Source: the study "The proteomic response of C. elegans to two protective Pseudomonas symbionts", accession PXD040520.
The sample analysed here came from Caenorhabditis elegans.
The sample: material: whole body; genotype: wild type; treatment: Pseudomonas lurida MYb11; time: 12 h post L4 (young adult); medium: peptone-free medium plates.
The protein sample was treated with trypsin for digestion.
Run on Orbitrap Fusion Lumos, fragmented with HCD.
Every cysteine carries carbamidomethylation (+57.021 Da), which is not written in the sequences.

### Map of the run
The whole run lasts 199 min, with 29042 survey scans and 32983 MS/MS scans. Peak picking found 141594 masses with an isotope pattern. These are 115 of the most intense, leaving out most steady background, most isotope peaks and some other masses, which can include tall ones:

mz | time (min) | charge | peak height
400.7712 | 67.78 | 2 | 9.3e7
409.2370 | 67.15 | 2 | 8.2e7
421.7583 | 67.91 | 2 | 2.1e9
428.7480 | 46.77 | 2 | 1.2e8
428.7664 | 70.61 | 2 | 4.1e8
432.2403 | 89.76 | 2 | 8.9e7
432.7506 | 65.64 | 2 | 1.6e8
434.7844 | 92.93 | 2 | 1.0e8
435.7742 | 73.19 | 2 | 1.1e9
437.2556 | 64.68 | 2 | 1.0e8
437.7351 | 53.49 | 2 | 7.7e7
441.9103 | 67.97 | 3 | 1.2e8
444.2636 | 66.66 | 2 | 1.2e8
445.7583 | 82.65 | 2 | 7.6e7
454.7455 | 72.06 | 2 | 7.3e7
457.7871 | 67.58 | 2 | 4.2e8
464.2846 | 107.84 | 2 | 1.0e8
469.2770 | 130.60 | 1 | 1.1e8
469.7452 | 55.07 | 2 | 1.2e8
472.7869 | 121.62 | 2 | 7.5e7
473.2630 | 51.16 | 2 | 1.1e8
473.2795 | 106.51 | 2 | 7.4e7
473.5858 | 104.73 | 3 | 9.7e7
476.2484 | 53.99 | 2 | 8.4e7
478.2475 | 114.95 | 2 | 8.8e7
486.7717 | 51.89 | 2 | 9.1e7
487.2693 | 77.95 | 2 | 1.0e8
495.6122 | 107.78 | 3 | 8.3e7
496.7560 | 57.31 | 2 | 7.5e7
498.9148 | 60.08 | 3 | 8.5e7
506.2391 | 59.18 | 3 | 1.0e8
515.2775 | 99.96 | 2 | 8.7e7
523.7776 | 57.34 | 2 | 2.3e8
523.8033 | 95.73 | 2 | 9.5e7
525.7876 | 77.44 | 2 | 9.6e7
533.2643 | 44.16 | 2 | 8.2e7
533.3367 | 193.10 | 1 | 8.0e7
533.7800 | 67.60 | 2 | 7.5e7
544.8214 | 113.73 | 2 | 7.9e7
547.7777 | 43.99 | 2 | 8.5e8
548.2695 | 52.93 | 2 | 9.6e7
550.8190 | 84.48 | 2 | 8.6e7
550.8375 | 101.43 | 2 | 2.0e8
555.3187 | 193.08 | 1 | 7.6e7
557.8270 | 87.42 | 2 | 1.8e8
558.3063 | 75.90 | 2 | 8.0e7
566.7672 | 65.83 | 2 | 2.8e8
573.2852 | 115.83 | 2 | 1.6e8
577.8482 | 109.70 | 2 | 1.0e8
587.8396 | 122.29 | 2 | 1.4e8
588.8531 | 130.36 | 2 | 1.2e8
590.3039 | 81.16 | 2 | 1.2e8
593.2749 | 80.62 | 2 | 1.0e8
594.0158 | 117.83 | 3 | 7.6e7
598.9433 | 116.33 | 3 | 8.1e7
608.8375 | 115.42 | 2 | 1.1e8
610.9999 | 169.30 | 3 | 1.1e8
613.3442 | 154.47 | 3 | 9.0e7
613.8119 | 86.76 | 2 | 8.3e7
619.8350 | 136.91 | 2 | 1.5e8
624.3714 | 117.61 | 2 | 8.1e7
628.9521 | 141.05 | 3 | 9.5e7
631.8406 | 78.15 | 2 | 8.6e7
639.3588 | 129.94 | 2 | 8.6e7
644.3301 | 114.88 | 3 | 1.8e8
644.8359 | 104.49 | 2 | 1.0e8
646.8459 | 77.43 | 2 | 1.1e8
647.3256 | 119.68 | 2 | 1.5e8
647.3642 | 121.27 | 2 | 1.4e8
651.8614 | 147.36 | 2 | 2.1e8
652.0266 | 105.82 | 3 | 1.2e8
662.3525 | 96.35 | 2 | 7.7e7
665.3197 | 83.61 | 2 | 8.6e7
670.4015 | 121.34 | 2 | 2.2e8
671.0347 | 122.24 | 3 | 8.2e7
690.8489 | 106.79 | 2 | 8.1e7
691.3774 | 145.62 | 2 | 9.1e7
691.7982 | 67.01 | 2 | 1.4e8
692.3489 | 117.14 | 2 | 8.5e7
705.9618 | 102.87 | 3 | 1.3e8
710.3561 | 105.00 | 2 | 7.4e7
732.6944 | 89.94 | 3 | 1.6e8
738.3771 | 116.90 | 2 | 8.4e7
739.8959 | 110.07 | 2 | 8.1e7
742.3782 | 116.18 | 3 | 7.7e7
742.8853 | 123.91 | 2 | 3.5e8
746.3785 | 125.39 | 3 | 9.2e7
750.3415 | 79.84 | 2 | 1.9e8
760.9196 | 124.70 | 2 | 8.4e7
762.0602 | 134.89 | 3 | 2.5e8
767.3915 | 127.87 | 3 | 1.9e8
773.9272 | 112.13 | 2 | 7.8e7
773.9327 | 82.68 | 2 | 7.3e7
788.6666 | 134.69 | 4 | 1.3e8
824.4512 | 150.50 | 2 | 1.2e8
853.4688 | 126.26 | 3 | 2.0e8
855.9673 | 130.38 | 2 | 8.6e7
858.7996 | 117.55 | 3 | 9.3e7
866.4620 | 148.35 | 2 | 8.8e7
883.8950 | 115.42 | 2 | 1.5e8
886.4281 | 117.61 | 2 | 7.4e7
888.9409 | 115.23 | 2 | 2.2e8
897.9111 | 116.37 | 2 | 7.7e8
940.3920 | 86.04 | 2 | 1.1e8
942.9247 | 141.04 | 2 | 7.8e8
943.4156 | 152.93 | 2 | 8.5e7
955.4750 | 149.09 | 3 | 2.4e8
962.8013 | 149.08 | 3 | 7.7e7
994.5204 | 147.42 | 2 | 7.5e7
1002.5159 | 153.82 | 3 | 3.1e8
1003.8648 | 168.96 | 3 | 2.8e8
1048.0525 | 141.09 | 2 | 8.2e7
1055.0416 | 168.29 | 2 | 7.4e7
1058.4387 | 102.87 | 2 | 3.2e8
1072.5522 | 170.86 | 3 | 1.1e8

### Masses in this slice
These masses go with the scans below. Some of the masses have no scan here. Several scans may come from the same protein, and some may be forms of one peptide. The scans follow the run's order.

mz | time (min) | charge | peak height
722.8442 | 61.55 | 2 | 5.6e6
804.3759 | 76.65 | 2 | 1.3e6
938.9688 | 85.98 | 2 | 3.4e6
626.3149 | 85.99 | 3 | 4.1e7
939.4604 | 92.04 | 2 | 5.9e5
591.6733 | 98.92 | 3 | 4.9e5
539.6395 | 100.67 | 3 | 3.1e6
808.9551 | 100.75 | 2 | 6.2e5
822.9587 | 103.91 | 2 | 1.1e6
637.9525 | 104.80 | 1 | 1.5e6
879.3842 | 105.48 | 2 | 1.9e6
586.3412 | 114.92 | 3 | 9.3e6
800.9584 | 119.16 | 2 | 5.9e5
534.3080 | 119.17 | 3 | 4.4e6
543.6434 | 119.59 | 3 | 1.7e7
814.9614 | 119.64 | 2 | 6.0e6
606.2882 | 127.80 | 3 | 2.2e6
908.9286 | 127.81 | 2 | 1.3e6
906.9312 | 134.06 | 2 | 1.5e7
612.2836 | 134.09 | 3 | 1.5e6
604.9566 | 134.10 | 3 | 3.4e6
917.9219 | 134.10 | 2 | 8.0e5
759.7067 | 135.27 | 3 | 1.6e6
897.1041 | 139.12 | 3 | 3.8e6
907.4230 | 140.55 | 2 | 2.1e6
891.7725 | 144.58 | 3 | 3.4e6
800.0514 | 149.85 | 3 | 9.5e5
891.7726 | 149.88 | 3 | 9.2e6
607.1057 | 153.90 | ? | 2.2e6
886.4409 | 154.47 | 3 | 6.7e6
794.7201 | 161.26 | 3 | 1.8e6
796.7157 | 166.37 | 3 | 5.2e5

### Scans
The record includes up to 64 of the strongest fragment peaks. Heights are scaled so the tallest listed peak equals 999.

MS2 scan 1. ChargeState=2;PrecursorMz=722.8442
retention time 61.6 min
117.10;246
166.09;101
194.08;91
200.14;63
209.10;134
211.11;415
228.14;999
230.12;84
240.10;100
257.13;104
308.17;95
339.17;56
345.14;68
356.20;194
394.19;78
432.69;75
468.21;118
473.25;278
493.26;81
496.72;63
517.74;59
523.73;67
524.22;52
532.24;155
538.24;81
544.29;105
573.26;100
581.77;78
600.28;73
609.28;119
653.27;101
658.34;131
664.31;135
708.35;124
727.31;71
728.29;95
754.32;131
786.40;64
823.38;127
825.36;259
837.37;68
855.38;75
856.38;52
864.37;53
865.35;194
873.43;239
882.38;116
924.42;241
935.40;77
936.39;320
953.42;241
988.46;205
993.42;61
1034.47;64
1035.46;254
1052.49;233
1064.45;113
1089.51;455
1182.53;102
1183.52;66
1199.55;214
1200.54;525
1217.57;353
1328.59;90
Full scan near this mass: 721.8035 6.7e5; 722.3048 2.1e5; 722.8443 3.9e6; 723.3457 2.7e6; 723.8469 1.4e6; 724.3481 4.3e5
Shortlist: {"VQQTDSQNAHAVF": 0.99}
Source protein: Vitellogenin-3 (vit-3, Q9N4J2) (or a close relative)
Assignments: 166.09 -> y1, 200.14 -> a2, 209.10 -> int AH, 211.11 -> b2-NH3, 228.14 -> b2, 230.12 -> int QT, 257.13 -> int QQ, 308.17 -> int HAV, 339.17 -> b3-NH3, 345.14 -> int QTD, 356.20 -> b3, 394.19 -> int NAHA, 473.25 -> y4, 544.29 -> y5, 581.77 -> b11-H2O++, 600.28 -> y11-H2O++, 609.28 -> y11++, 658.34 -> y6, 664.31 -> y12-H2O++, 786.40 -> y7, 873.43 -> y8, 988.46 -> y9, 1089.51 -> y10, 1199.55 -> y11-H2O, 1200.54 -> y11-NH3, 1217.57 -> y11, 1328.59 -> y12-NH3

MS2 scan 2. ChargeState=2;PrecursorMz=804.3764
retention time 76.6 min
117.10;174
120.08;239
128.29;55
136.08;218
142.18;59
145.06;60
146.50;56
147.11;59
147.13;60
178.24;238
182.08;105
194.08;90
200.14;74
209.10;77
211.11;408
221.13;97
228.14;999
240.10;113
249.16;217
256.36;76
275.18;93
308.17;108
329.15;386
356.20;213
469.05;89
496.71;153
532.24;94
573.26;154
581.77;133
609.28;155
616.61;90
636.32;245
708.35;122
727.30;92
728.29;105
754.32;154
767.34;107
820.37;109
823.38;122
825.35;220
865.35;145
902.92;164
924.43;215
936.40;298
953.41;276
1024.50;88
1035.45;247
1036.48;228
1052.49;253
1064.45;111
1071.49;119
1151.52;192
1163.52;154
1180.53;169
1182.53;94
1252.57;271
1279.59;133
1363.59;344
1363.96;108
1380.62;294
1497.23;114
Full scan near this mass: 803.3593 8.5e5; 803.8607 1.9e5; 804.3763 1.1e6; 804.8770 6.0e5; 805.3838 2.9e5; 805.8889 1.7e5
Relative to scan 1, this peptide measures about 163.06 Da heavier. The peaks in common include that scan's b2 and b3. Shifted by that mass: that scan's y1 to 329.15 (y2 here), y4 to 636.32 (y5 here), y8 to 1036.48 (y9 here), y9 to 1151.52 (y10 here), y10 to 1252.57 (y11 here).
Shortlist: {"VQQTDSQNAHAVFY": 0.99}
Source protein: Vitellogenin-3 (vit-3, Q9N4J2) (or a close relative)
Assignments: 120.08 -> imm F, 136.08 -> imm Y, 182.08 -> y1, 200.14 -> a2, 209.10 -> int AH, 211.11 -> b2-NH3, 228.14 -> b2, 308.17 -> int HAV, 329.15 -> y2, 356.20 -> b3, 581.77 -> b11-H2O++, 636.32 -> y5, 1036.48 -> y9, 1151.52 -> y10, 1163.52 -> b11-NH3, 1180.53 -> b11, 1252.57 -> y11, 1279.59 -> b12, 1363.59 -> y12-NH3, 1380.62 -> y12

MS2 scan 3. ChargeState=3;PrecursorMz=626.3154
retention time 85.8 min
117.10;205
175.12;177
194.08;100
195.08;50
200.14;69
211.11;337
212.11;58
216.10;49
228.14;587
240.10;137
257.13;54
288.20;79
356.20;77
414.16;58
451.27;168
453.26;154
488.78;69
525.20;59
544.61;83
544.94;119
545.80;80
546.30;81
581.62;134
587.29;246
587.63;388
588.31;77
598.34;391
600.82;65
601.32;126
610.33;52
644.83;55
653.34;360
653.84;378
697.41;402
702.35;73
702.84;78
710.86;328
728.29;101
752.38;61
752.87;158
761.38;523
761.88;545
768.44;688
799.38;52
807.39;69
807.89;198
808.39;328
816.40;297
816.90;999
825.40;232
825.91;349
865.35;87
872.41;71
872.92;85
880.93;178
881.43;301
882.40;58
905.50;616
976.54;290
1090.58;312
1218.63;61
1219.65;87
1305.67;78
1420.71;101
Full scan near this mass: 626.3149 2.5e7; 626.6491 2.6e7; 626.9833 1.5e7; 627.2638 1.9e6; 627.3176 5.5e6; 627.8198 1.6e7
Relative to scan 2, this peptide measures about 269.19 Da heavier. Recurring here: scan 2's b2 and b3. Shifted by that mass: that scan's y1 to 451.27 (y3 here), y2 to 598.34 (y4 here), y5 to 905.50 (y7 here), y9 to 1305.67 (y11 here), y10 to 1420.71 (y12 here).
Shortlist: {"VQQTDSQNAHAVFYLR": 0.99}
Source protein: Vitellogenin-3 (vit-3, Q9N4J2) (or a close relative)
Assignments: 175.12 -> y1, 200.14 -> a2, 211.11 -> b2-NH3, 216.10 -> int SQ, 228.14 -> b2, 257.13 -> int QQ, 288.20 -> y2, 356.20 -> b3, 451.27 -> y3, 453.26 -> y7++, 488.78 -> y8++, 545.80 -> y9++, 546.30 -> y9++ isotope, 598.34 -> y4, 601.32 -> y10-NH3++, 644.83 -> y11-NH3++, 653.34 -> y11++, 653.84 -> y11++ isotope, 697.41 -> y5, 702.35 -> y12-NH3++, 702.84 -> y12-NH3++ isotope, 710.86 -> y12++, 752.38 -> y13-H2O++, 752.87 -> y13-NH3++, 761.38 -> y13++, 761.88 -> y13++ isotope, 768.44 -> y6, 816.40 -> y14-H2O++, 816.90 -> y14-NH3++, 825.40 -> y14++, 825.91 -> y14++ isotope, 880.93 -> y15-NH3++, 881.43 -> y15-NH3++ isotope, 905.50 -> y7, 976.54 -> y8, 1090.58 -> y9, 1218.63 -> y10, 1305.67 -> y11, 1420.71 -> y12

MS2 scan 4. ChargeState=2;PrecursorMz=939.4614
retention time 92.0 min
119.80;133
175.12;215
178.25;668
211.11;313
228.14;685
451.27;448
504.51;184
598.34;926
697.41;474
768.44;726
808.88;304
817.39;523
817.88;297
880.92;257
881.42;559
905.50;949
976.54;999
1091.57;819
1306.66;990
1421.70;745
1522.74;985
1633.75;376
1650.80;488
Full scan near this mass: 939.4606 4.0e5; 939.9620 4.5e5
Against scan 3, this peptide measures about 0.98 Da heavier. The peaks in common include that scan's b2, y1, y3, y4, y5, y6, y7 and y8. Shifted by that mass: that scan's y9 to 1091.57, y11 to 1306.66, y12 to 1421.70.
Shortlist: {"VQQTDSQN[+0.9840]AHAVFYLR": 0.99}
Source protein: Vitellogenin-3 (vit-3, Q9N4J2) (or a close relative)
Assignments: 175.12 -> y1, 211.11 -> b2-NH3, 228.14 -> b2, 451.27 -> y3, 598.34 -> y4, 697.41 -> y5, 768.44 -> y6, 817.39 -> y14-NH3++, 880.92 -> y15-H2O++, 881.42 -> y15-NH3++, 905.50 -> y7, 976.54 -> y8, 1091.57 -> y9, 1306.66 -> y11, 1421.70 -> y12, 1522.74 -> y13, 1633.75 -> y14-NH3, 1650.80 -> y14

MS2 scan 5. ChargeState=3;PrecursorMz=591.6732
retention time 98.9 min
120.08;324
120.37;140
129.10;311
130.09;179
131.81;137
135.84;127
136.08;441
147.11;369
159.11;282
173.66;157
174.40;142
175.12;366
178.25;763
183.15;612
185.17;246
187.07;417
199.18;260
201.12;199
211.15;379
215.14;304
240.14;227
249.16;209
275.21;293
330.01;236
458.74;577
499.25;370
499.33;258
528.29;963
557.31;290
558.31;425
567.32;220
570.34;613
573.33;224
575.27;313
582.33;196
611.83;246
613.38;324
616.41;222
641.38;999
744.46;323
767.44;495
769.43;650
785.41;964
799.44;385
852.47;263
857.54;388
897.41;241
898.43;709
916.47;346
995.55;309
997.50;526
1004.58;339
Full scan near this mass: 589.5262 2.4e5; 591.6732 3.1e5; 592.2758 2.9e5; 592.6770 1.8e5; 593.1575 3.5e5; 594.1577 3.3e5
Shortlist: {"RVQSGIQM[+15.9949]LQEIVKK": 0.99}
Source protein: Vitellogenin-3 (vit-3, Q9N4J2) (or a close relative)
Assignments: 129.10 -> y1-H2O, 130.09 -> y1-NH3, 147.11 -> y1, 275.21 -> y2, 458.74 -> b8++, 528.29 -> b5, 558.31 -> y9-NH3++, 570.34 -> p-CH4SO+++, 613.38 -> a6, 616.41 -> y5, 641.38 -> b6, 744.46 -> y6, 769.43 -> b7, 852.47 -> b8-CH4SO, 857.54 -> y7, 916.47 -> b8, 1004.58 -> y8

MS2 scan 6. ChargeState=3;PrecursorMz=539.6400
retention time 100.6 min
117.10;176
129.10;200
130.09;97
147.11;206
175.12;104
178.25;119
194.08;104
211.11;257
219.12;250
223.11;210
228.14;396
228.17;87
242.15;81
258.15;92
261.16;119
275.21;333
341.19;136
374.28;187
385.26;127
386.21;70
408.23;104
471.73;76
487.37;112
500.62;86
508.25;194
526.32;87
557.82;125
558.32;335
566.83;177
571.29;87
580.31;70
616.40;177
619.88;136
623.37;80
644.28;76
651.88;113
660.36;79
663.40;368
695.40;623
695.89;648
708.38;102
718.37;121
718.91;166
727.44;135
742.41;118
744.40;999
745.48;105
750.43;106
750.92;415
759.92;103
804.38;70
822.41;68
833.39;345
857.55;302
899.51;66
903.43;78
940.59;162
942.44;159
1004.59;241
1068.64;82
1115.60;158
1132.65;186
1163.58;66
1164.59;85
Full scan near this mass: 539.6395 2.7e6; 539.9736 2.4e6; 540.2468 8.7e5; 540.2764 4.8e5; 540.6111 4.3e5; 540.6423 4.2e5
Relative to scan 5, the neutral mass is about 156.10 Da lighter. Shared peaks include that scan's y1, y2, y5, y7 and y8.
Shortlist: {"VQSGIQM[+15.9949]LQEIVKK": 0.99}
Source protein: Vitellogenin-3 (vit-3, Q9N4J2) (or a close relative)
Assignments: 129.10 -> y1-H2O, 130.09 -> y1-NH3, 147.11 -> y1, 211.11 -> b2-NH3, 228.14 -> b2, 228.17 -> int VK, 242.15 -> int IQ, 258.15 -> int SGI, 275.21 -> y2, 374.28 -> y3, 386.21 -> int QSGI, 487.37 -> y4, 557.82 -> y9-H2O++, 558.32 -> y9-NH3++, 566.83 -> y9++, 616.40 -> y5, 619.88 -> y11-CH4SO++, 623.37 -> y10++, 651.88 -> y11++, 663.40 -> y12-CH4SO++, 695.40 -> y12++, 695.89 -> y12++ isotope, 727.44 -> y6-NH3, 750.43 -> y13-H2O++, 750.92 -> y13-NH3++, 857.55 -> y7, 940.59 -> y8-CH4SO, 1004.59 -> y8, 1132.65 -> y9

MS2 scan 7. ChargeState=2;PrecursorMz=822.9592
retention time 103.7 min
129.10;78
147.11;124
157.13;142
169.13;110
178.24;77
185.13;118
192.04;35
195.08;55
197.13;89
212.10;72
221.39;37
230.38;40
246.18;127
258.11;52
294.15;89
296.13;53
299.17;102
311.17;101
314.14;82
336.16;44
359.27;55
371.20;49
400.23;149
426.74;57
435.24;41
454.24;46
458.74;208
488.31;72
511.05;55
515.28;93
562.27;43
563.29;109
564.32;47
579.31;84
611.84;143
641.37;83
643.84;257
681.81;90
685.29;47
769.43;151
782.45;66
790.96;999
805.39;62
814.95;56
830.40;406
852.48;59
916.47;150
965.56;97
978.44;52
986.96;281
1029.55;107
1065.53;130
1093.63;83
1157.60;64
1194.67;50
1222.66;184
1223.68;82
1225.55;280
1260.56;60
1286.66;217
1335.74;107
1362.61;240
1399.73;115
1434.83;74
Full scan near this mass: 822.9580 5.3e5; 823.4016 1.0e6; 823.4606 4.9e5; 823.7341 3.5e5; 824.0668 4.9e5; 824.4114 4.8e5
Relative to scan 5, the neutral mass is about 128.09 Da lighter. Shared peaks include scan 5's b6, b7, b8, b8++ and y1. Shifted by that mass: scan 5's y5 to 488.31 (y4 here).
Shortlist: {"RVQSGIQM[+15.9949]LQEIVK": 0.99}
Source protein: Vitellogenin-3 (vit-3, Q9N4J2) (or a close relative)
Assignments: 129.10 -> y1-H2O, 147.11 -> y1, 246.18 -> y2, 359.27 -> y3, 371.20 -> int LQE, 458.74 -> b8++, 488.31 -> y4, 515.28 -> b9++, 579.31 -> b10++, 641.37 -> b6, 643.84 -> b11++, 769.43 -> b7, 790.96 -> p-CH4SO++, 916.47 -> b8, 965.56 -> b9-CH4SO, 1029.55 -> b9, 1157.60 -> b10, 1222.66 -> b11-CH4SO, 1286.66 -> b11, 1335.74 -> b12-CH4SO, 1399.73 -> b12
Probable co-eluting peptide: AINPVPTDPSIHCGSVCVYPQR (3+), giving 185.13 -> b2, 299.17 -> b3, 400.23 -> y3, 1225.55 -> y10, 1362.61 -> y11

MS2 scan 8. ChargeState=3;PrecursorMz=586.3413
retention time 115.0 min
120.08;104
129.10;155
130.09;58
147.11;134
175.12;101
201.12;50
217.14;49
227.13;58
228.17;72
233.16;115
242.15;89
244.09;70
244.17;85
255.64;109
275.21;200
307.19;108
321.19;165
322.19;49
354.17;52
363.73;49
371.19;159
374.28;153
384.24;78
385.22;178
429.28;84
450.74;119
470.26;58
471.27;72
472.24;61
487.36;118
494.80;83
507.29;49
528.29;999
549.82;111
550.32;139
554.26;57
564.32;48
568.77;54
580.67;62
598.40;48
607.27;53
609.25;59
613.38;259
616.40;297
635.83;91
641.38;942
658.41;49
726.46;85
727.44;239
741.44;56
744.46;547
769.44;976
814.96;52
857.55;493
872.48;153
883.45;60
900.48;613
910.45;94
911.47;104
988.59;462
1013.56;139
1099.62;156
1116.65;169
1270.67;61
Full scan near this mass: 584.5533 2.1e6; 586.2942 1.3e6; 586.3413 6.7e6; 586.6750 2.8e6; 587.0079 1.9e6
Against scan 5, the neutral mass is about 16.00 Da lighter. The peaks in common include scan 5's b5, b6, b7, y1, y2, y5, y6 and y7. Shifted by that mass, divided by the ion's charge: scan 5's b8 to 900.48, b8++ to 450.74, y8 to 988.59.
Shortlist: {"RVQSGIQMLQEIVKK": 0.99}
Source protein: Vitellogenin-3 (vit-3, Q9N4J2) (or a close relative)
Assignments: 120.08 -> b2-NH3++, 129.10 -> y1-H2O, 130.09 -> y1-NH3, 147.11 -> y1, 227.13 -> b4-H2O++, 228.17 -> int VK, 242.15 -> int IQ, 255.64 -> b5-H2O++, 275.21 -> y2, 321.19 -> b6++, 363.73 -> y6-H2O++, 371.19 -> int LQE, 374.28 -> y3, 384.24 -> b3, 385.22 -> b7++, 429.28 -> y7++, 450.74 -> b8++, 470.26 -> int QEIV, 471.27 -> b4, 487.36 -> y4, 494.80 -> y8++, 507.29 -> b9++, 528.29 -> b5, 549.82 -> y9-H2O++, 550.32 -> y9-NH3++, 580.67 -> p-NH3+++, 598.40 -> y5-H2O, 613.38 -> a6, 616.40 -> y5, 635.83 -> b11++, 641.38 -> b6, 726.46 -> y6-H2O, 727.44 -> y6-NH3, 741.44 -> a7, 744.46 -> y6, 769.44 -> b7, 857.55 -> y7, 872.48 -> a8, 883.45 -> b8-NH3, 900.48 -> b8, 988.59 -> y8, 1013.56 -> b9, 1099.62 -> y9-NH3, 1116.65 -> y9, 1270.67 -> b11

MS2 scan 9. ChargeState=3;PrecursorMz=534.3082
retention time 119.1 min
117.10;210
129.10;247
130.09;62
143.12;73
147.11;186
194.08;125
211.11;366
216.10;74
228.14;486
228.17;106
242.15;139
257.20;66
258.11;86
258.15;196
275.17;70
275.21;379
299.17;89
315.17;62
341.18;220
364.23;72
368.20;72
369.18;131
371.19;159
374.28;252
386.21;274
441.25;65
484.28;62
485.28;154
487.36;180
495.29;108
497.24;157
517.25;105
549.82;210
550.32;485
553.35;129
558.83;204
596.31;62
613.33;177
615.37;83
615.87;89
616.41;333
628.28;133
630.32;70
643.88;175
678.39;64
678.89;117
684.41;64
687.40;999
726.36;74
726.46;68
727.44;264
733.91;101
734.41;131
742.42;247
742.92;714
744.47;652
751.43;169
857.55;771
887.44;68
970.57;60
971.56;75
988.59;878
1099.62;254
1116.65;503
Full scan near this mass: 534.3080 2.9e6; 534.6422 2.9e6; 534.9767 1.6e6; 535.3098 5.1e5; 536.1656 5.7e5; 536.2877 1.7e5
Relative to scan 6, this peptide measures about 16.00 Da lighter. Recurring here: scan 6's b2, y1, y2, y3, y4, y5 and y7. Shifted by that mass, divided by the ion's charge: that scan's y8 to 988.59, y9 to 1116.65, y9++ to 558.83, y10++ to 615.37, y11++ to 643.88.
Shortlist: {"VQSGIQMLQEIVKK": 0.99}
Source protein: Vitellogenin-3 (vit-3, Q9N4J2) (or a close relative)
Assignments: 129.10 -> y1-H2O, 130.09 -> y1-NH3, 147.11 -> y1, 211.11 -> b2-NH3, 216.10 -> int QS, 228.14 -> b2, 228.17 -> int VK, 242.15 -> int IQ, 257.20 -> y2-H2O, 258.11 -> int QE, 258.15 -> int SGI, 275.21 -> y2, 299.17 -> int GIQ, 315.17 -> b3, 364.23 -> y6-NH3++, 371.19 -> int LQE, 374.28 -> y3, 386.21 -> int QSGI, 484.28 -> int LQEI, 485.28 -> b5, 487.36 -> y4, 549.82 -> y9-H2O++, 550.32 -> y9-NH3++, 558.83 -> y9++, 596.31 -> b6-NH3, 613.33 -> b6, 615.37 -> y10++, 615.87 -> y10++ isotope, 616.41 -> y5, 643.88 -> y11++, 678.39 -> y12-H2O++, 678.89 -> y12-NH3++, 687.40 -> y12++, 726.36 -> b7-H2O, 727.44 -> y6-NH3, 742.42 -> y13-H2O++, 742.92 -> y13-NH3++, 744.47 -> y6, 751.43 -> y13++, 857.55 -> y7, 971.56 -> y8-NH3, 988.59 -> y8, 1099.62 -> y9-NH3, 1116.65 -> y9

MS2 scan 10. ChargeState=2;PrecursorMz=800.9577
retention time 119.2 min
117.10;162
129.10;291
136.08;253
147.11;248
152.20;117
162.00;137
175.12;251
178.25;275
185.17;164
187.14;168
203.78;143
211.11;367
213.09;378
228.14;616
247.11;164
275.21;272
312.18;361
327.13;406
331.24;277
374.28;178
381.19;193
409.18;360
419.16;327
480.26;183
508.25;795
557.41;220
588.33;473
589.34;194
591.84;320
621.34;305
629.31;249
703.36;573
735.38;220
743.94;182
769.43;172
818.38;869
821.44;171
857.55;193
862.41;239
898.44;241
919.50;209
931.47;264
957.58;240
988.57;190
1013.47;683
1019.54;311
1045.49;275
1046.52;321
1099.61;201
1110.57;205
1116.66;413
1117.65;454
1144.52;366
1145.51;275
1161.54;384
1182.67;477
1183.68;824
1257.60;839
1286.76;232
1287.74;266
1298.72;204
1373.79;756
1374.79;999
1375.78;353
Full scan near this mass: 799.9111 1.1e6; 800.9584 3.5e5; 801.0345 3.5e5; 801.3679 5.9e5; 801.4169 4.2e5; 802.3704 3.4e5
Same neutral mass as scan 9, in a different charge state and at about the same time. Shared peaks include scan 9's b2, y1, y2, y3, y7, y8 and y9.
Shortlist: {"VQSGIQMLQEIVKK": 0.99}
Source protein: Vitellogenin-3 (vit-3, Q9N4J2) (or a close relative)
Assignments: 129.10 -> y1-H2O, 147.11 -> y1, 211.11 -> b2-NH3, 228.14 -> b2, 275.21 -> y2, 374.28 -> y3, 857.55 -> y7, 988.57 -> y8, 1099.61 -> y9-NH3, 1116.66 -> y9, 1286.76 -> y11, 1373.79 -> y12, 1374.79 -> y12 isotope

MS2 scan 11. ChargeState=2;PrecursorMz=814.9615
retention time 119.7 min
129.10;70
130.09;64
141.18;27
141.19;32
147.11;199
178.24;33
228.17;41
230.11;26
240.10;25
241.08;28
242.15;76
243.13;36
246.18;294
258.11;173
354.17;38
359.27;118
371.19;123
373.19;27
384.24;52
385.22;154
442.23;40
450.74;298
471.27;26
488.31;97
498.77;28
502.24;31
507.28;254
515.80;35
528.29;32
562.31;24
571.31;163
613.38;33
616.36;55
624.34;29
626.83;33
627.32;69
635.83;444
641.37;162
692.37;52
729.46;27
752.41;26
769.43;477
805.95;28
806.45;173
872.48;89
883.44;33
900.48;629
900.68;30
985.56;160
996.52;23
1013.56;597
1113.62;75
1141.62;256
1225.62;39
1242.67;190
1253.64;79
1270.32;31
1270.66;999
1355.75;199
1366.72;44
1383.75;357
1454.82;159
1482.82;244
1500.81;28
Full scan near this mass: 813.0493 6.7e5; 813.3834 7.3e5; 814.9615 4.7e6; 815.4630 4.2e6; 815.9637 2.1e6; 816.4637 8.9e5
Compared with scan 7, this peptide measures about 16.00 Da lighter. Recurring here: that scan's b6, b7, y1, y2, y3 and y4. Moved by the same mass, divided by the ion's charge: scan 7's b8 to 900.48, b8++ to 450.74, b9 to 1013.56, b9++ to 507.28, b10 to 1141.62.
Shortlist: {"RVQSGIQMLQEIVK": 0.99}
Source protein: Vitellogenin-3 (vit-3, Q9N4J2) (or a close relative)
Assignments: 129.10 -> y1-H2O, 130.09 -> y1-NH3, 147.11 -> y1, 228.17 -> y2-H2O, 230.11 -> int QE-CO, 240.10 -> int QE-H2O, 242.15 -> int IQ, 243.13 -> int EI, 246.18 -> y2, 258.11 -> int QE, 359.27 -> y3, 371.19 -> int LQE, 373.19 -> int IQM, 384.24 -> b3, 385.22 -> b7++, 442.23 -> b8-NH3++, 450.74 -> b8++, 471.27 -> b4, 488.31 -> y4, 498.77 -> b9-NH3++, 502.24 -> int MLQE, 507.28 -> b9++, 528.29 -> b5, 562.31 -> b10-H2O++, 571.31 -> b10++, 613.38 -> a6, 616.36 -> y5, 624.34 -> b6-NH3, 626.83 -> b11-H2O++, 627.32 -> b11-NH3++, 635.83 -> b11++, 641.37 -> b6, 692.37 -> b12++, 729.46 -> y6, 752.41 -> b7-NH3, 769.43 -> b7, 805.95 -> p-H2O++, 806.45 -> p-NH3++, 872.48 -> a8, 883.44 -> b8-NH3, 900.48 -> b8, 985.56 -> a9, 1013.56 -> b9, 1113.62 -> a10, 1141.62 -> b10, 1242.67 -> a11, 1253.64 -> b11-NH3, 1270.66 -> b11, 1355.75 -> y12-H2O, 1366.72 -> b12-NH3, 1383.75 -> b12, 1454.82 -> y13-H2O, 1482.82 -> b13

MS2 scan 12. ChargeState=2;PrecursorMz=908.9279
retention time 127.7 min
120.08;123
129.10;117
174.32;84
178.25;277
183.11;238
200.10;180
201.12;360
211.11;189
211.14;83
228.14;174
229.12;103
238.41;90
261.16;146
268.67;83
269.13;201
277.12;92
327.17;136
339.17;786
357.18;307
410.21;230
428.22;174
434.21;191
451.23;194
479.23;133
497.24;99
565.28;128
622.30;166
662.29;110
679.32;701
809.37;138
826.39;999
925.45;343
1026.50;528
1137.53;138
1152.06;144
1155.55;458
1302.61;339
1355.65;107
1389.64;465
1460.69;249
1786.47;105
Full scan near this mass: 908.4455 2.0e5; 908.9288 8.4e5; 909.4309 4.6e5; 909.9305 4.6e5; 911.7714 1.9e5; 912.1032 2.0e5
Shortlist: {"EVQASFETVFGGNW[+3.9949]NK": 0.90}
Source protein: Vitellogenin-3 (vit-3, Q9N4J2) (or a close relative)
Assignments: 120.08 -> imm F, 129.10 -> y1-H2O, 200.10 -> int QA, 201.12 -> a2, 211.11 -> b2-H2O, 228.14 -> int VQ, 229.12 -> b2, 261.16 -> y2, 277.12 -> int FE, 339.17 -> b3-H2O, 357.18 -> b3, 410.21 -> b4-H2O, 428.22 -> b4, 434.21 -> y3-NH3, 451.23 -> y3, 497.24 -> b5-H2O, 565.28 -> y4, 622.30 -> y5, 662.29 -> y6-NH3, 679.32 -> y6, 809.37 -> y7-NH3, 826.39 -> y7, 925.45 -> y8, 1026.50 -> y9, 1137.53 -> y10-H2O, 1155.55 -> y10, 1302.61 -> y11, 1389.64 -> y12, 1460.69 -> y13

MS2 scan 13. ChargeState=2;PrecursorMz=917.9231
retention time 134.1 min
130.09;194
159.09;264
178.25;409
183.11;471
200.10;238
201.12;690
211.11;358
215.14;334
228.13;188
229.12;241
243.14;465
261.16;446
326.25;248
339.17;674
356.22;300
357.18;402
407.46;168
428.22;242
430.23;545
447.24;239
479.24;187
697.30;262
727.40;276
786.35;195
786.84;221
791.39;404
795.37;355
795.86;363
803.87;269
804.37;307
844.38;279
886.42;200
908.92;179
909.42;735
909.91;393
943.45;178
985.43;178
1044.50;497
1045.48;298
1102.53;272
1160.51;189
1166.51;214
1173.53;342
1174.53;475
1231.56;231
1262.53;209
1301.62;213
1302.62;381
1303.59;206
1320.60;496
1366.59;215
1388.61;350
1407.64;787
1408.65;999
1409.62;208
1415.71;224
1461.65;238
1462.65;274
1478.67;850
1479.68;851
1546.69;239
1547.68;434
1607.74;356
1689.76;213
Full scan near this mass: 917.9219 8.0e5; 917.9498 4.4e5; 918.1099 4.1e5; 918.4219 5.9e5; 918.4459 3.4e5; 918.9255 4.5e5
Shortlist: unknown

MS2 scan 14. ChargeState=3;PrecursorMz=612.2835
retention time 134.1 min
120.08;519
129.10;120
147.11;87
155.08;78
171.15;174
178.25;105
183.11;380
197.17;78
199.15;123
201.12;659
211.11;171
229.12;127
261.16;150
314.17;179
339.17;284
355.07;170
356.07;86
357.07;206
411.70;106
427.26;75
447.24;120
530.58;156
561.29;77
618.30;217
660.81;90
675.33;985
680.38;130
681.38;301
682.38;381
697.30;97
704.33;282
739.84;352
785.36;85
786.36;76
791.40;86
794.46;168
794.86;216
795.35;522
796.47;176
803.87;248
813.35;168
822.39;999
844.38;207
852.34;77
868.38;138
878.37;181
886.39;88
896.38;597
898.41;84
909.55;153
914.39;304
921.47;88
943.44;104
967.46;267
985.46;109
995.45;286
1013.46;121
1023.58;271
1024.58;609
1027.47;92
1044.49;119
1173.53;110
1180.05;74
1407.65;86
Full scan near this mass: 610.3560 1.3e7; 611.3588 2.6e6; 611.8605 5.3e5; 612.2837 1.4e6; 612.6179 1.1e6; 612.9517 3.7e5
Compared with scan 12, the neutral mass is about 17.99 Da heavier. Recurring here: that scan's b2 and y2. Moved by the same mass: that scan's y10 to 1173.53, y12 to 1407.65.
Shortlist: {"EVQASFETVFGGNWNK plus a sodium ion in place of a proton (+21.982 Da), site not determined": 0.90}
Source protein: Vitellogenin-3 (vit-3, Q9N4J2) (or a close relative)
Assignments: 120.08 -> imm F, 129.10 -> y1-H2O, 147.11 -> y1, 201.12 -> a2, 211.11 -> b2-H2O, 229.12 -> b2, 261.16 -> y2, 339.17 -> b3-H2O, 411.70 -> y7++, 447.24 -> y3, 561.29 -> y4, 618.30 -> y5, 660.81 -> y11++, 675.33 -> y6, 704.33 -> y12++, 739.84 -> y13++, 794.86 -> y14-H2O++, 795.35 -> y14-NH3++, 803.87 -> y14++, 813.35 -> b7, 822.39 -> y7, 896.38 -> b8-H2O, 914.39 -> b8, 921.47 -> y8, 985.46 -> a9, 995.45 -> b9-H2O, 1013.46 -> b9, 1173.53 -> y10, 1407.65 -> y12

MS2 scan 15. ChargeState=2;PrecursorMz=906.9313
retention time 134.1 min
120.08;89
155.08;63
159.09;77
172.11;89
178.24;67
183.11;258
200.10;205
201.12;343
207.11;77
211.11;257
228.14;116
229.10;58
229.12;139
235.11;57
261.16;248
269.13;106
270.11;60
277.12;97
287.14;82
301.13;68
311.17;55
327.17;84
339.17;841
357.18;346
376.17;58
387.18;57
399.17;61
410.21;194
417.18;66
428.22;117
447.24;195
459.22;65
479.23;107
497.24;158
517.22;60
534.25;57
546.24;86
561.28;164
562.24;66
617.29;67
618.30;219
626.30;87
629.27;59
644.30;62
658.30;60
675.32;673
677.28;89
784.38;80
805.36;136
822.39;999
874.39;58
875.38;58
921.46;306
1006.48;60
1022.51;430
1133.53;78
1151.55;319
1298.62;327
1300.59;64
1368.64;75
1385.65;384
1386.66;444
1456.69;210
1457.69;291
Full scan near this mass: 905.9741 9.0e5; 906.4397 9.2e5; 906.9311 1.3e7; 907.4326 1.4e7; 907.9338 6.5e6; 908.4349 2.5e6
Against scan 12, this peptide measures about 3.99 Da lighter. Recurring here: scan 12's b2, b3, b4 and y2. Moved by the same mass: that scan's y3 to 447.24, y4 to 561.28, y5 to 618.30, y6 to 675.32, y7 to 822.39.
Shortlist: {"EVQASFETVFGGNWNK": 0.99}
Source protein: Vitellogenin-3 (vit-3, Q9N4J2) (or a close relative)
Assignments: 120.08 -> imm F, 159.09 -> imm W, 172.11 -> int QA-CO, 200.10 -> int QA, 201.12 -> a2, 207.11 -> int SF-CO, 211.11 -> b2-H2O, 228.14 -> int VQ, 229.10 -> int GGN, 229.12 -> b2, 235.11 -> int SF, 261.16 -> y2, 269.13 -> int QAS-H2O, 277.12 -> int FE, 287.14 -> int QAS, 301.13 -> int NW, 339.17 -> b3-H2O, 357.18 -> b3, 376.17 -> int FGGN, 410.21 -> b4-H2O, 428.22 -> b4, 447.24 -> y3, 497.24 -> b5-H2O, 561.28 -> y4, 618.30 -> y5, 658.30 -> y6-NH3, 675.32 -> y6, 805.36 -> y7-NH3, 822.39 -> y7, 874.39 -> b8-H2O, 875.38 -> b8-NH3, 921.46 -> y8, 1022.51 -> y9, 1133.53 -> y10-H2O, 1151.55 -> y10, 1298.62 -> y11, 1385.65 -> y12, 1386.66 -> y12 isotope, 1456.69 -> y13, 1457.69 -> y13 isotope

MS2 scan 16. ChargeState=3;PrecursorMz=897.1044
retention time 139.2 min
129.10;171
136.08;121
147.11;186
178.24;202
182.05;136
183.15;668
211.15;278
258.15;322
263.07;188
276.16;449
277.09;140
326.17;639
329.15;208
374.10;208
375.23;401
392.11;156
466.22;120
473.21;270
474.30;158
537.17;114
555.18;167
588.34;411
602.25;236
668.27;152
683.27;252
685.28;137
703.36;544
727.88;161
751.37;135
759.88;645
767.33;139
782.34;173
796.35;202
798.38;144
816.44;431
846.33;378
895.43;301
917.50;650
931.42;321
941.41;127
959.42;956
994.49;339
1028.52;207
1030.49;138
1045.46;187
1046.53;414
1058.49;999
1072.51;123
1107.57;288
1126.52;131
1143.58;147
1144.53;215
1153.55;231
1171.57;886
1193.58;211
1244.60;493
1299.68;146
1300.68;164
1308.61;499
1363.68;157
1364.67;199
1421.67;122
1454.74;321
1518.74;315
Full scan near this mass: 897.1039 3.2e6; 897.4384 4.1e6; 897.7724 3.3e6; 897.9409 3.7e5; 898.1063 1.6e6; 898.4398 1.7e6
Shortlist: {"YKEM[+15.9949]DYIVLPIDM[+15.9949]ETIDNVVEK": 0.99}
Source protein: Vitellogenin-3 (vit-3, Q9N4J2) (or a close relative)
Assignments: 129.10 -> y1-H2O, 136.08 -> imm Y, 147.11 -> y1, 183.15 -> int LP-CO, 211.15 -> int LP, 258.15 -> y2-H2O, 263.07 -> int M[+15.9949]D, 276.16 -> y2, 277.09 -> int EM[+15.9949], 326.17 -> int PID, 329.15 -> int DNV, 374.10 -> int EM[+15.9949]D-H2O, 375.23 -> y3, 392.11 -> int EM[+15.9949]D, 473.21 -> int PIDM[+15.9949], 474.30 -> y4, 555.18 -> int EM[+15.9949]DY, 588.34 -> y5, 602.25 -> int PIDM[+15.9949]E, 683.27 -> b5, 703.36 -> y6, 727.88 -> y13-CH4SO++, 751.37 -> y13-NH3++, 759.88 -> y13++, 782.34 -> b6-CH4SO, 846.33 -> b6, 895.43 -> b7-CH4SO, 917.50 -> y8, 941.41 -> b7-H2O, 959.42 -> b7, 994.49 -> b8-CH4SO, 1030.49 -> a8, 1046.53 -> y9, 1058.49 -> b8, 1107.57 -> b9-CH4SO, 1143.58 -> a9, 1171.57 -> b9, 1193.58 -> y10, 1244.60 -> y11-CH4SO, 1308.61 -> y11, 1454.74 -> y13-CH4SO, 1518.74 -> y13

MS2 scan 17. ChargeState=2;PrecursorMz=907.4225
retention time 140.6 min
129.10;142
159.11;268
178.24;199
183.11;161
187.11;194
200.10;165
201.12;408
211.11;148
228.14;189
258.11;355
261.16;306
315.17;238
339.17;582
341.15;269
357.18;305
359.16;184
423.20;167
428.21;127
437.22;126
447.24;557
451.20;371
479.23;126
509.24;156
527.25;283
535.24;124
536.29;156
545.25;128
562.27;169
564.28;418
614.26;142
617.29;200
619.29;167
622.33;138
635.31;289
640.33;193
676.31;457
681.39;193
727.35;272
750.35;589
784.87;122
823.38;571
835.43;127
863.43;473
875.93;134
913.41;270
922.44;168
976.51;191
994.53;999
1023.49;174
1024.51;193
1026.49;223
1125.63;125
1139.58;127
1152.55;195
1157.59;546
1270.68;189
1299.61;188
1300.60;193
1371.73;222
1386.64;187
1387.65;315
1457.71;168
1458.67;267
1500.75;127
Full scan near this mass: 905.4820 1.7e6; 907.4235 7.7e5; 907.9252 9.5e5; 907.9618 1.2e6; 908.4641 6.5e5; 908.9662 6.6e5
Against scan 15, the neutral mass is about 0.98 Da heavier. Shared peaks include scan 15's b3, b4, y2 and y3. Moved by the same mass: scan 15's y4 to 562.27, y5 to 619.29, y6 to 676.31, y7 to 823.38, y8 to 922.44.
Shortlist: {"EVQASFETVFGGN[+0.9840]WNK": 0.99}
Source protein: Vitellogenin-3 (vit-3, Q9N4J2) (or a close relative)
Assignments: 129.10 -> y1-H2O, 201.12 -> a2, 211.11 -> b2-H2O, 261.16 -> y2, 339.17 -> b3-H2O, 357.18 -> b3, 428.21 -> b4, 447.24 -> y3, 562.27 -> y4, 619.29 -> y5, 676.31 -> y6, 823.38 -> y7, 922.44 -> y8, 1023.49 -> y9, 1152.55 -> y10, 1299.61 -> y11, 1386.64 -> y12, 1387.65 -> y12 isotope

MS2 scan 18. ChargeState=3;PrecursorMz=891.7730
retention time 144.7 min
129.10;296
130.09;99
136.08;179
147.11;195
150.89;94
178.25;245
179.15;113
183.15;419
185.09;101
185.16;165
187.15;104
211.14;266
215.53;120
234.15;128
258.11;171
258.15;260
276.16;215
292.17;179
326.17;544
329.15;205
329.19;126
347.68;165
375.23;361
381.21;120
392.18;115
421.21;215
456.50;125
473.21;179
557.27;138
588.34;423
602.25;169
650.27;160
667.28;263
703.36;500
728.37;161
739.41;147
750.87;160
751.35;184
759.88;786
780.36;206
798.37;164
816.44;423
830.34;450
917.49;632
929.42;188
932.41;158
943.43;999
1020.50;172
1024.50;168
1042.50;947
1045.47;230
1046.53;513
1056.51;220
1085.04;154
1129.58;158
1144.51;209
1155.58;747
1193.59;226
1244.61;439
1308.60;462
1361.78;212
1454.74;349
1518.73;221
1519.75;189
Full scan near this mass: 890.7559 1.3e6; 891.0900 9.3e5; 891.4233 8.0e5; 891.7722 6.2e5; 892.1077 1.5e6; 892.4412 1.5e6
Against scan 16, this peptide measures about 15.99 Da lighter. The peaks in common include scan 16's y5, y6, y8, y9, y10, y11, y13 and y13++. Shifted by that mass: that scan's b5 to 667.28, b6 to 830.34, b7 to 943.43, b8 to 1042.50, b9 to 1155.58.
Shortlist: {"YKEMDYIVLPIDM[+15.9949]ETIDNVVEK": 0.99}
Source protein: Vitellogenin-3 (vit-3, Q9N4J2) (or a close relative)
Assignments: 129.10 -> y1-H2O, 130.09 -> y1-NH3, 136.08 -> imm Y, 147.11 -> y1, 183.15 -> int LP-CO, 211.14 -> int LP, 258.15 -> y2-H2O, 276.16 -> y2, 292.17 -> b2, 326.17 -> int PID, 329.15 -> int DNV, 375.23 -> y3, 392.18 -> int DYI, 421.21 -> b3, 473.21 -> int PIDM[+15.9949], 588.34 -> y5, 667.28 -> b5, 703.36 -> y6, 750.87 -> y13-H2O++, 751.35 -> y13-NH3++, 759.88 -> y13++, 816.44 -> y7, 830.34 -> b6, 917.49 -> y8, 929.42 -> b15++, 943.43 -> b7, 1024.50 -> b8-H2O, 1042.50 -> b8, 1046.53 -> y9, 1129.58 -> y10-CH4SO, 1155.58 -> b9, 1193.59 -> y10, 1244.61 -> y11-CH4SO, 1308.60 -> y11, 1454.74 -> y13-CH4SO, 1518.73 -> y13

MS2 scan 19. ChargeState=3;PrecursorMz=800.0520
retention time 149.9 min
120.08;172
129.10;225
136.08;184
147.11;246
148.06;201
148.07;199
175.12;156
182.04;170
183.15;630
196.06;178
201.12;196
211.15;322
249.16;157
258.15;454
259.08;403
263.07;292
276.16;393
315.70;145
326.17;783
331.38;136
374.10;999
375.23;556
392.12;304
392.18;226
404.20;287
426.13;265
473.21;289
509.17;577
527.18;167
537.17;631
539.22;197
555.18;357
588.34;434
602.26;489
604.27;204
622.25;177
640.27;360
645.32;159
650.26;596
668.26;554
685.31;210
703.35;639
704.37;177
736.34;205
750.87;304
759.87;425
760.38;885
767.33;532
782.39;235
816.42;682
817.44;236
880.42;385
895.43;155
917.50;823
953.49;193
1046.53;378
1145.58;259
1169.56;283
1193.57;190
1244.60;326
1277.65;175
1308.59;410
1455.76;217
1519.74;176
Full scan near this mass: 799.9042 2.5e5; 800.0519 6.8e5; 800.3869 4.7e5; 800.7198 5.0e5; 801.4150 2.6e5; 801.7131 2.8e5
Against scan 18, this peptide measures about 275.16 Da lighter. The peaks in common include that scan's y3, y5, y6, y8, y9, y10, y11 and y13++. Shifted by that mass: scan 18's b5 to 392.12 (b3 here), b6 to 555.18 (b4 here), b7 to 668.26 (b5 here), b8 to 767.33 (b6 here), b9 to 880.42 (b7 here).
Shortlist: {"EM[+15.9949]DYIVLPIDM[+15.9949]ETIDNVVEK": 0.99}
Source protein: Vitellogenin-3 (vit-3, Q9N4J2) (or a close relative)
Assignments: 129.10 -> y1-H2O, 136.08 -> imm Y, 147.11 -> y1, 183.15 -> int LP-CO, 211.15 -> int LP, 258.15 -> y2-H2O, 259.08 -> b2-H2O, 263.07 -> int M[+15.9949]D, 276.16 -> y2, 326.17 -> int PID, 374.10 -> b3-H2O, 375.23 -> y3, 392.12 -> b3, 392.18 -> int DYI, 426.13 -> int M[+15.9949]DY, 473.21 -> int PIDM[+15.9949], 537.17 -> b4-H2O, 539.22 -> int M[+15.9949]DYI, 555.18 -> b4, 588.34 -> y5, 640.27 -> a5, 650.26 -> b5-H2O, 668.26 -> b5, 703.35 -> y6, 750.87 -> y13-H2O++, 759.87 -> y13++, 767.33 -> b6, 816.42 -> y14++, 880.42 -> b7, 917.50 -> y8, 1046.53 -> y9, 1193.57 -> y10, 1244.60 -> y11-CH4SO, 1308.59 -> y11

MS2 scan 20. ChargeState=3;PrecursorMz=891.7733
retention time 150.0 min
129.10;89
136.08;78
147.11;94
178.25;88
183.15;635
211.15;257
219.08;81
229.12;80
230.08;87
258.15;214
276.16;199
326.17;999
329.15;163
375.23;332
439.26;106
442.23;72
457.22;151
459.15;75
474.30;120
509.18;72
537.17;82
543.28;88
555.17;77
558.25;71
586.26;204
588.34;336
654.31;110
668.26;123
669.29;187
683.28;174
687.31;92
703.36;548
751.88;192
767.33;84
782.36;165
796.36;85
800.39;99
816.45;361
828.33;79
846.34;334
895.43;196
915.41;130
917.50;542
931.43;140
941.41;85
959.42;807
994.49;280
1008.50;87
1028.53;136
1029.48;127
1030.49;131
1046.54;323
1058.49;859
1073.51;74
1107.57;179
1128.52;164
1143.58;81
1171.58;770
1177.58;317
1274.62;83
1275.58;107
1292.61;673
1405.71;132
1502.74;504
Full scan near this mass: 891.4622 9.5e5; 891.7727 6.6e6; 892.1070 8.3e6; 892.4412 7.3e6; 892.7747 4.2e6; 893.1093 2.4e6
Same precursor as scan 18, but 5 min later. A modification may sit on another residue here, which would move the fragments between the two sites. The peaks in common include scan 18's y1, y2, y3, y5, y6, y7, y8 and y9.
Shortlist: {"YKEM[+15.9949]DYIVLPIDMETIDNVVEK": 0.99}
Source protein: Vitellogenin-3 (vit-3, Q9N4J2) (or a close relative)
Assignments: 129.10 -> y1-H2O, 136.08 -> imm Y, 147.11 -> y1, 183.15 -> int LP-CO, 211.15 -> int LP, 229.12 -> int ID, 230.08 -> int DN, 258.15 -> y2-H2O, 276.16 -> y2, 326.17 -> int PID, 329.15 -> int DNV, 375.23 -> y3, 439.26 -> int LPID, 442.23 -> int IDNV, 457.22 -> int PIDM, 474.30 -> y4, 555.17 -> int EM[+15.9949]DY, 586.26 -> int PIDME, 588.34 -> y5, 683.28 -> b5, 687.31 -> int PIDMET, 703.36 -> y6, 751.88 -> y13++, 816.45 -> y7, 828.33 -> b6-H2O, 846.34 -> b6, 895.43 -> b7-CH4SO, 917.50 -> y8, 931.43 -> a7, 941.41 -> b7-H2O, 959.42 -> b7, 994.49 -> b8-CH4SO, 1028.53 -> y9-H2O, 1046.54 -> y9, 1058.49 -> b8, 1107.57 -> b9-CH4SO, 1143.58 -> a9, 1171.58 -> b9, 1177.58 -> y10, 1275.58 -> y11-NH3, 1292.61 -> y11, 1405.71 -> y12, 1502.74 -> y13

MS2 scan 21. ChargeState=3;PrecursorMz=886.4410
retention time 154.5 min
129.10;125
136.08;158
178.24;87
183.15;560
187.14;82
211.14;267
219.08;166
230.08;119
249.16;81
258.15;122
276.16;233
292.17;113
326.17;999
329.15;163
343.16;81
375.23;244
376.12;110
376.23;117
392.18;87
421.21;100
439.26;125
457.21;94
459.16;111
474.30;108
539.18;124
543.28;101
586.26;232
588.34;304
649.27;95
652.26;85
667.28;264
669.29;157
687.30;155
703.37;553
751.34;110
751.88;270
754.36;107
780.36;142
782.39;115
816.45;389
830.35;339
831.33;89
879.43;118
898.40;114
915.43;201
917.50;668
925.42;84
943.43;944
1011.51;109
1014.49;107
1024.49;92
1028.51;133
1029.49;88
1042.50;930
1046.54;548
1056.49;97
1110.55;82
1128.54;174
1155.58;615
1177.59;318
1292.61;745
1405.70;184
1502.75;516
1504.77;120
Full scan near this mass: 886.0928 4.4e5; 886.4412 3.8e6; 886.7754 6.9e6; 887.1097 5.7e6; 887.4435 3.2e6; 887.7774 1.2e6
Against scan 18, this peptide measures about 16.00 Da lighter. The peaks in common include that scan's b9, y2, y3, y5, y6, y7, y8 and y9. Shifted by that mass, divided by the ion's charge: that scan's y10 to 1177.59, y11 to 1292.61, y13 to 1502.75, y13++ to 751.88.
Shortlist: {"YKEMDYIVLPIDMETIDNVVEK": 0.99}
Source protein: Vitellogenin-3 (vit-3, Q9N4J2) (or a close relative)
Assignments: 129.10 -> y1-H2O, 136.08 -> imm Y, 183.15 -> int LP-CO, 211.14 -> int LP, 230.08 -> int DN, 258.15 -> y2-H2O, 276.16 -> y2, 292.17 -> b2, 326.17 -> int PID, 329.15 -> int DNV, 343.16 -> int IDN, 375.23 -> y3, 376.12 -> int EMD, 376.23 -> int YIV, 392.18 -> int DYI, 421.21 -> b3, 439.26 -> int LPID, 457.21 -> int PIDM, 474.30 -> y4, 586.26 -> int PIDME, 588.34 -> y5, 649.27 -> b5-H2O, 667.28 -> b5, 703.37 -> y6, 751.88 -> y13++, 816.45 -> y7, 830.35 -> b6, 915.43 -> a7, 917.50 -> y8, 925.42 -> b7-H2O, 943.43 -> b7, 1024.49 -> b8-H2O, 1042.50 -> b8, 1046.54 -> y9, 1110.55 -> y19-NH3++, 1155.58 -> b9, 1177.59 -> y10, 1292.61 -> y11, 1405.70 -> y12, 1502.75 -> y13

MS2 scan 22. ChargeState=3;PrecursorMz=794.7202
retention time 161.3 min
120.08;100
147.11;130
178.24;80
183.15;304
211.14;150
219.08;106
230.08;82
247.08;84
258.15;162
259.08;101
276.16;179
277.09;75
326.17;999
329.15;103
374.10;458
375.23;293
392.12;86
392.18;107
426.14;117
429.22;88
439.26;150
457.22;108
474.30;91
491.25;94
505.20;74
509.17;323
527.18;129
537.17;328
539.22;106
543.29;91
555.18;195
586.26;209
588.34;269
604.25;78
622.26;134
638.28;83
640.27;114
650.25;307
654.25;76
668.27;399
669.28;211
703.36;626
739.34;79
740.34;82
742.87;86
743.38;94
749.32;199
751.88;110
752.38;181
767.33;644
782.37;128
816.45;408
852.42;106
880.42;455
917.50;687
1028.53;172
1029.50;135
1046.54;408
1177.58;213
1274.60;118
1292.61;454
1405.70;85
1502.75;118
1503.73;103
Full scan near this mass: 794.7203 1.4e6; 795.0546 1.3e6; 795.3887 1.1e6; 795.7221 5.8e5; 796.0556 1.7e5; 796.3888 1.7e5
Against scan 19, the neutral mass is about 16.00 Da lighter. Recurring here: that scan's b7, y1, y2, y3, y5, y6, y8 and y9. Shifted by that mass, divided by the ion's charge: scan 19's y10 to 1177.58, y11 to 1292.61, y13++ to 751.88.
Shortlist: {"EM[+15.9949]DYIVLPIDMETIDNVVEK": 0.99}
Source protein: Vitellogenin-3 (vit-3, Q9N4J2) (or a close relative)
Assignments: 147.11 -> y1, 183.15 -> int LP-CO, 211.14 -> int LP, 219.08 -> int DM-CO, 230.08 -> int DN, 247.08 -> int DM, 258.15 -> y2-H2O, 259.08 -> b2-H2O, 276.16 -> y2, 277.09 -> b2, 326.17 -> int PID, 329.15 -> int DNV, 374.10 -> b3-H2O, 375.23 -> y3, 392.12 -> b3, 392.18 -> int DYI, 426.14 -> int M[+15.9949]DY, 439.26 -> int LPID, 457.22 -> int PIDM, 474.30 -> y4, 491.25 -> int DYIV, 527.18 -> a4, 537.17 -> b4-H2O, 539.22 -> int M[+15.9949]DYI, 555.18 -> b4, 586.26 -> int PIDME, 588.34 -> y5, 640.27 -> a5, 650.25 -> b5-H2O, 668.27 -> b5, 703.36 -> y6, 739.34 -> a6, 742.87 -> y13-H2O++, 749.32 -> b6-H2O, 751.88 -> y13++, 752.38 -> y13++ isotope, 767.33 -> b6, 816.45 -> y7, 852.42 -> a7, 880.42 -> b7, 917.50 -> y8, 1028.53 -> y9-H2O, 1046.54 -> y9, 1177.58 -> y10, 1274.60 -> y11-H2O, 1292.61 -> y11, 1405.70 -> y12, 1502.75 -> y13

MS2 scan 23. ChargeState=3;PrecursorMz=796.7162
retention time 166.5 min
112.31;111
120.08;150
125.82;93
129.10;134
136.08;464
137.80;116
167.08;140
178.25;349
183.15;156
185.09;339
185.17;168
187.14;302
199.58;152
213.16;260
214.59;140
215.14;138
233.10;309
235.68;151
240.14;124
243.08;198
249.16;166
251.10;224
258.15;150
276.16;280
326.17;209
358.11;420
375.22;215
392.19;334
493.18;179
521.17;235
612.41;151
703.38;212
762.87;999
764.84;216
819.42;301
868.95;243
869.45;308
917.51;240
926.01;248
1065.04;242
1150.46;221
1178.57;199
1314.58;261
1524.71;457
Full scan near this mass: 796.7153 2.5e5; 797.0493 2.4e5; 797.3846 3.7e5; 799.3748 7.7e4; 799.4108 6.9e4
Shortlist: {"EMDYIVLPIDMETIDNVVEK plus a sodium ion in place of a proton (+21.982 Da), site not determined": 0.40, "anything else": 0.60}
Source protein: Vitellogenin-3 (vit-3, Q9N4J2) (or a close relative), if the peptide is right
Assignments: 129.10 -> y1-H2O, 136.08 -> imm Y, 185.17 -> int IV-CO, 187.14 -> int TI-CO, 213.16 -> int IV, 215.14 -> int TI, 233.10 -> a2, 243.08 -> b2-H2O, 251.10 -> int ID[+21.9819], 258.15 -> y2-H2O, 276.16 -> y2, 358.11 -> b3-H2O, 375.22 -> y3, 392.19 -> int DYI, 521.17 -> b4-H2O, 703.38 -> y6, 762.87 -> y13++, 819.42 -> y14++, 868.95 -> y15++, 869.45 -> y15++ isotope, 917.51 -> y8, 1314.58 -> y11, 1524.71 -> y13

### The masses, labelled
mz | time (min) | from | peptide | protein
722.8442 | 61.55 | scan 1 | VQQTDSQNAHAVF | vit-3 (or a close relative)
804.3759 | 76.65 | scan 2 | VQQTDSQNAHAVFY | vit-3 (or a close relative)
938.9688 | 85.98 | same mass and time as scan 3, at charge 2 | VQQTDSQNAHAVFYLR | vit-3 (or a close relative)
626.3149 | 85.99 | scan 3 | VQQTDSQNAHAVFYLR | vit-3 (or a close relative)
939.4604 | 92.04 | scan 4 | VQQTDSQN[+0.9840]AHAVFYLR | vit-3 (or a close relative)
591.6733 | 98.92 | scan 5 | RVQSGIQM[+15.9949]LQEIVKK | vit-3 (or a close relative)
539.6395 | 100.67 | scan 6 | VQSGIQM[+15.9949]LQEIVKK | vit-3 (or a close relative)
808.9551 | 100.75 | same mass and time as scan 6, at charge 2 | VQSGIQM[+15.9949]LQEIVKK | vit-3 (or a close relative)
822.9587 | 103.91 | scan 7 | RVQSGIQM[+15.9949]LQEIVK | vit-3 (or a close relative)
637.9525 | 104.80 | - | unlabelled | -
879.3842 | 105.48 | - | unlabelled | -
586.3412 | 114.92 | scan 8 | RVQSGIQMLQEIVKK | vit-3 (or a close relative)
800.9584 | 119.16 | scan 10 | VQSGIQMLQEIVKK | vit-3 (or a close relative)
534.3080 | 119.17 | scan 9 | VQSGIQMLQEIVKK | vit-3 (or a close relative)
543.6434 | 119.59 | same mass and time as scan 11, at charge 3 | RVQSGIQMLQEIVK | vit-3 (or a close relative)
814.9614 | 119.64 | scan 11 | RVQSGIQMLQEIVK | vit-3 (or a close relative)
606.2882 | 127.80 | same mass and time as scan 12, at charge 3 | EVQASFETVFGGNW[+3.9949]NK | vit-3 (or a close relative)
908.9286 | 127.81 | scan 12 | EVQASFETVFGGNW[+3.9949]NK | vit-3 (or a close relative)
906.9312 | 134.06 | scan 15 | EVQASFETVFGGNWNK | vit-3 (or a close relative)
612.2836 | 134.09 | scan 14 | EVQASFETVFGGNWNK plus a sodium ion in place of a proton (+21.982 Da), site not determined | vit-3 (or a close relative)
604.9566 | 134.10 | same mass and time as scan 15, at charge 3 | EVQASFETVFGGNWNK | vit-3 (or a close relative)
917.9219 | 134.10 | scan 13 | unlabelled | -
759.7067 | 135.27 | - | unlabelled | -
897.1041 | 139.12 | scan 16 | YKEM[+15.9949]DYIVLPIDM[+15.9949]ETIDNVVEK | vit-3 (or a close relative)
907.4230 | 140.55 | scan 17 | EVQASFETVFGGN[+0.9840]WNK | vit-3 (or a close relative)
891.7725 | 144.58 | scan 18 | YKEMDYIVLPIDM[+15.9949]ETIDNVVEK | vit-3 (or a close relative)
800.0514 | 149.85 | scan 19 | EM[+15.9949]DYIVLPIDM[+15.9949]ETIDNVVEK | vit-3 (or a close relative)
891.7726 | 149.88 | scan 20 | YKEM[+15.9949]DYIVLPIDMETIDNVVEK | vit-3 (or a close relative)
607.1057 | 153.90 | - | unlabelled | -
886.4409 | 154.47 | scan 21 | YKEMDYIVLPIDMETIDNVVEK | vit-3 (or a close relative)
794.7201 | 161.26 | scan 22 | EM[+15.9949]DYIVLPIDMETIDNVVEK | vit-3 (or a close relative)
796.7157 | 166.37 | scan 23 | EMDYIVLPIDMETIDNVVEK and a sodium ion in place of a proton (+21.982 Da), position not fixed by the fragments (only a guess) | vit-3 (or a close relative), if the peptide is right

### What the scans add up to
- Scans 1, 2, 3, 4, 5, 6, 7, 8, 9, 10, 11, 12, 14, 15, 16, 17, 18, 19, 20, 21 and 22: 9 peptides of Vitellogenin-3 (vit-3, Q9N4J2). These scans cover residues 684-699, 736-750 and 757-794 of its 1603 residues. Each could also come from a close relative. Scan 23 may belong here too.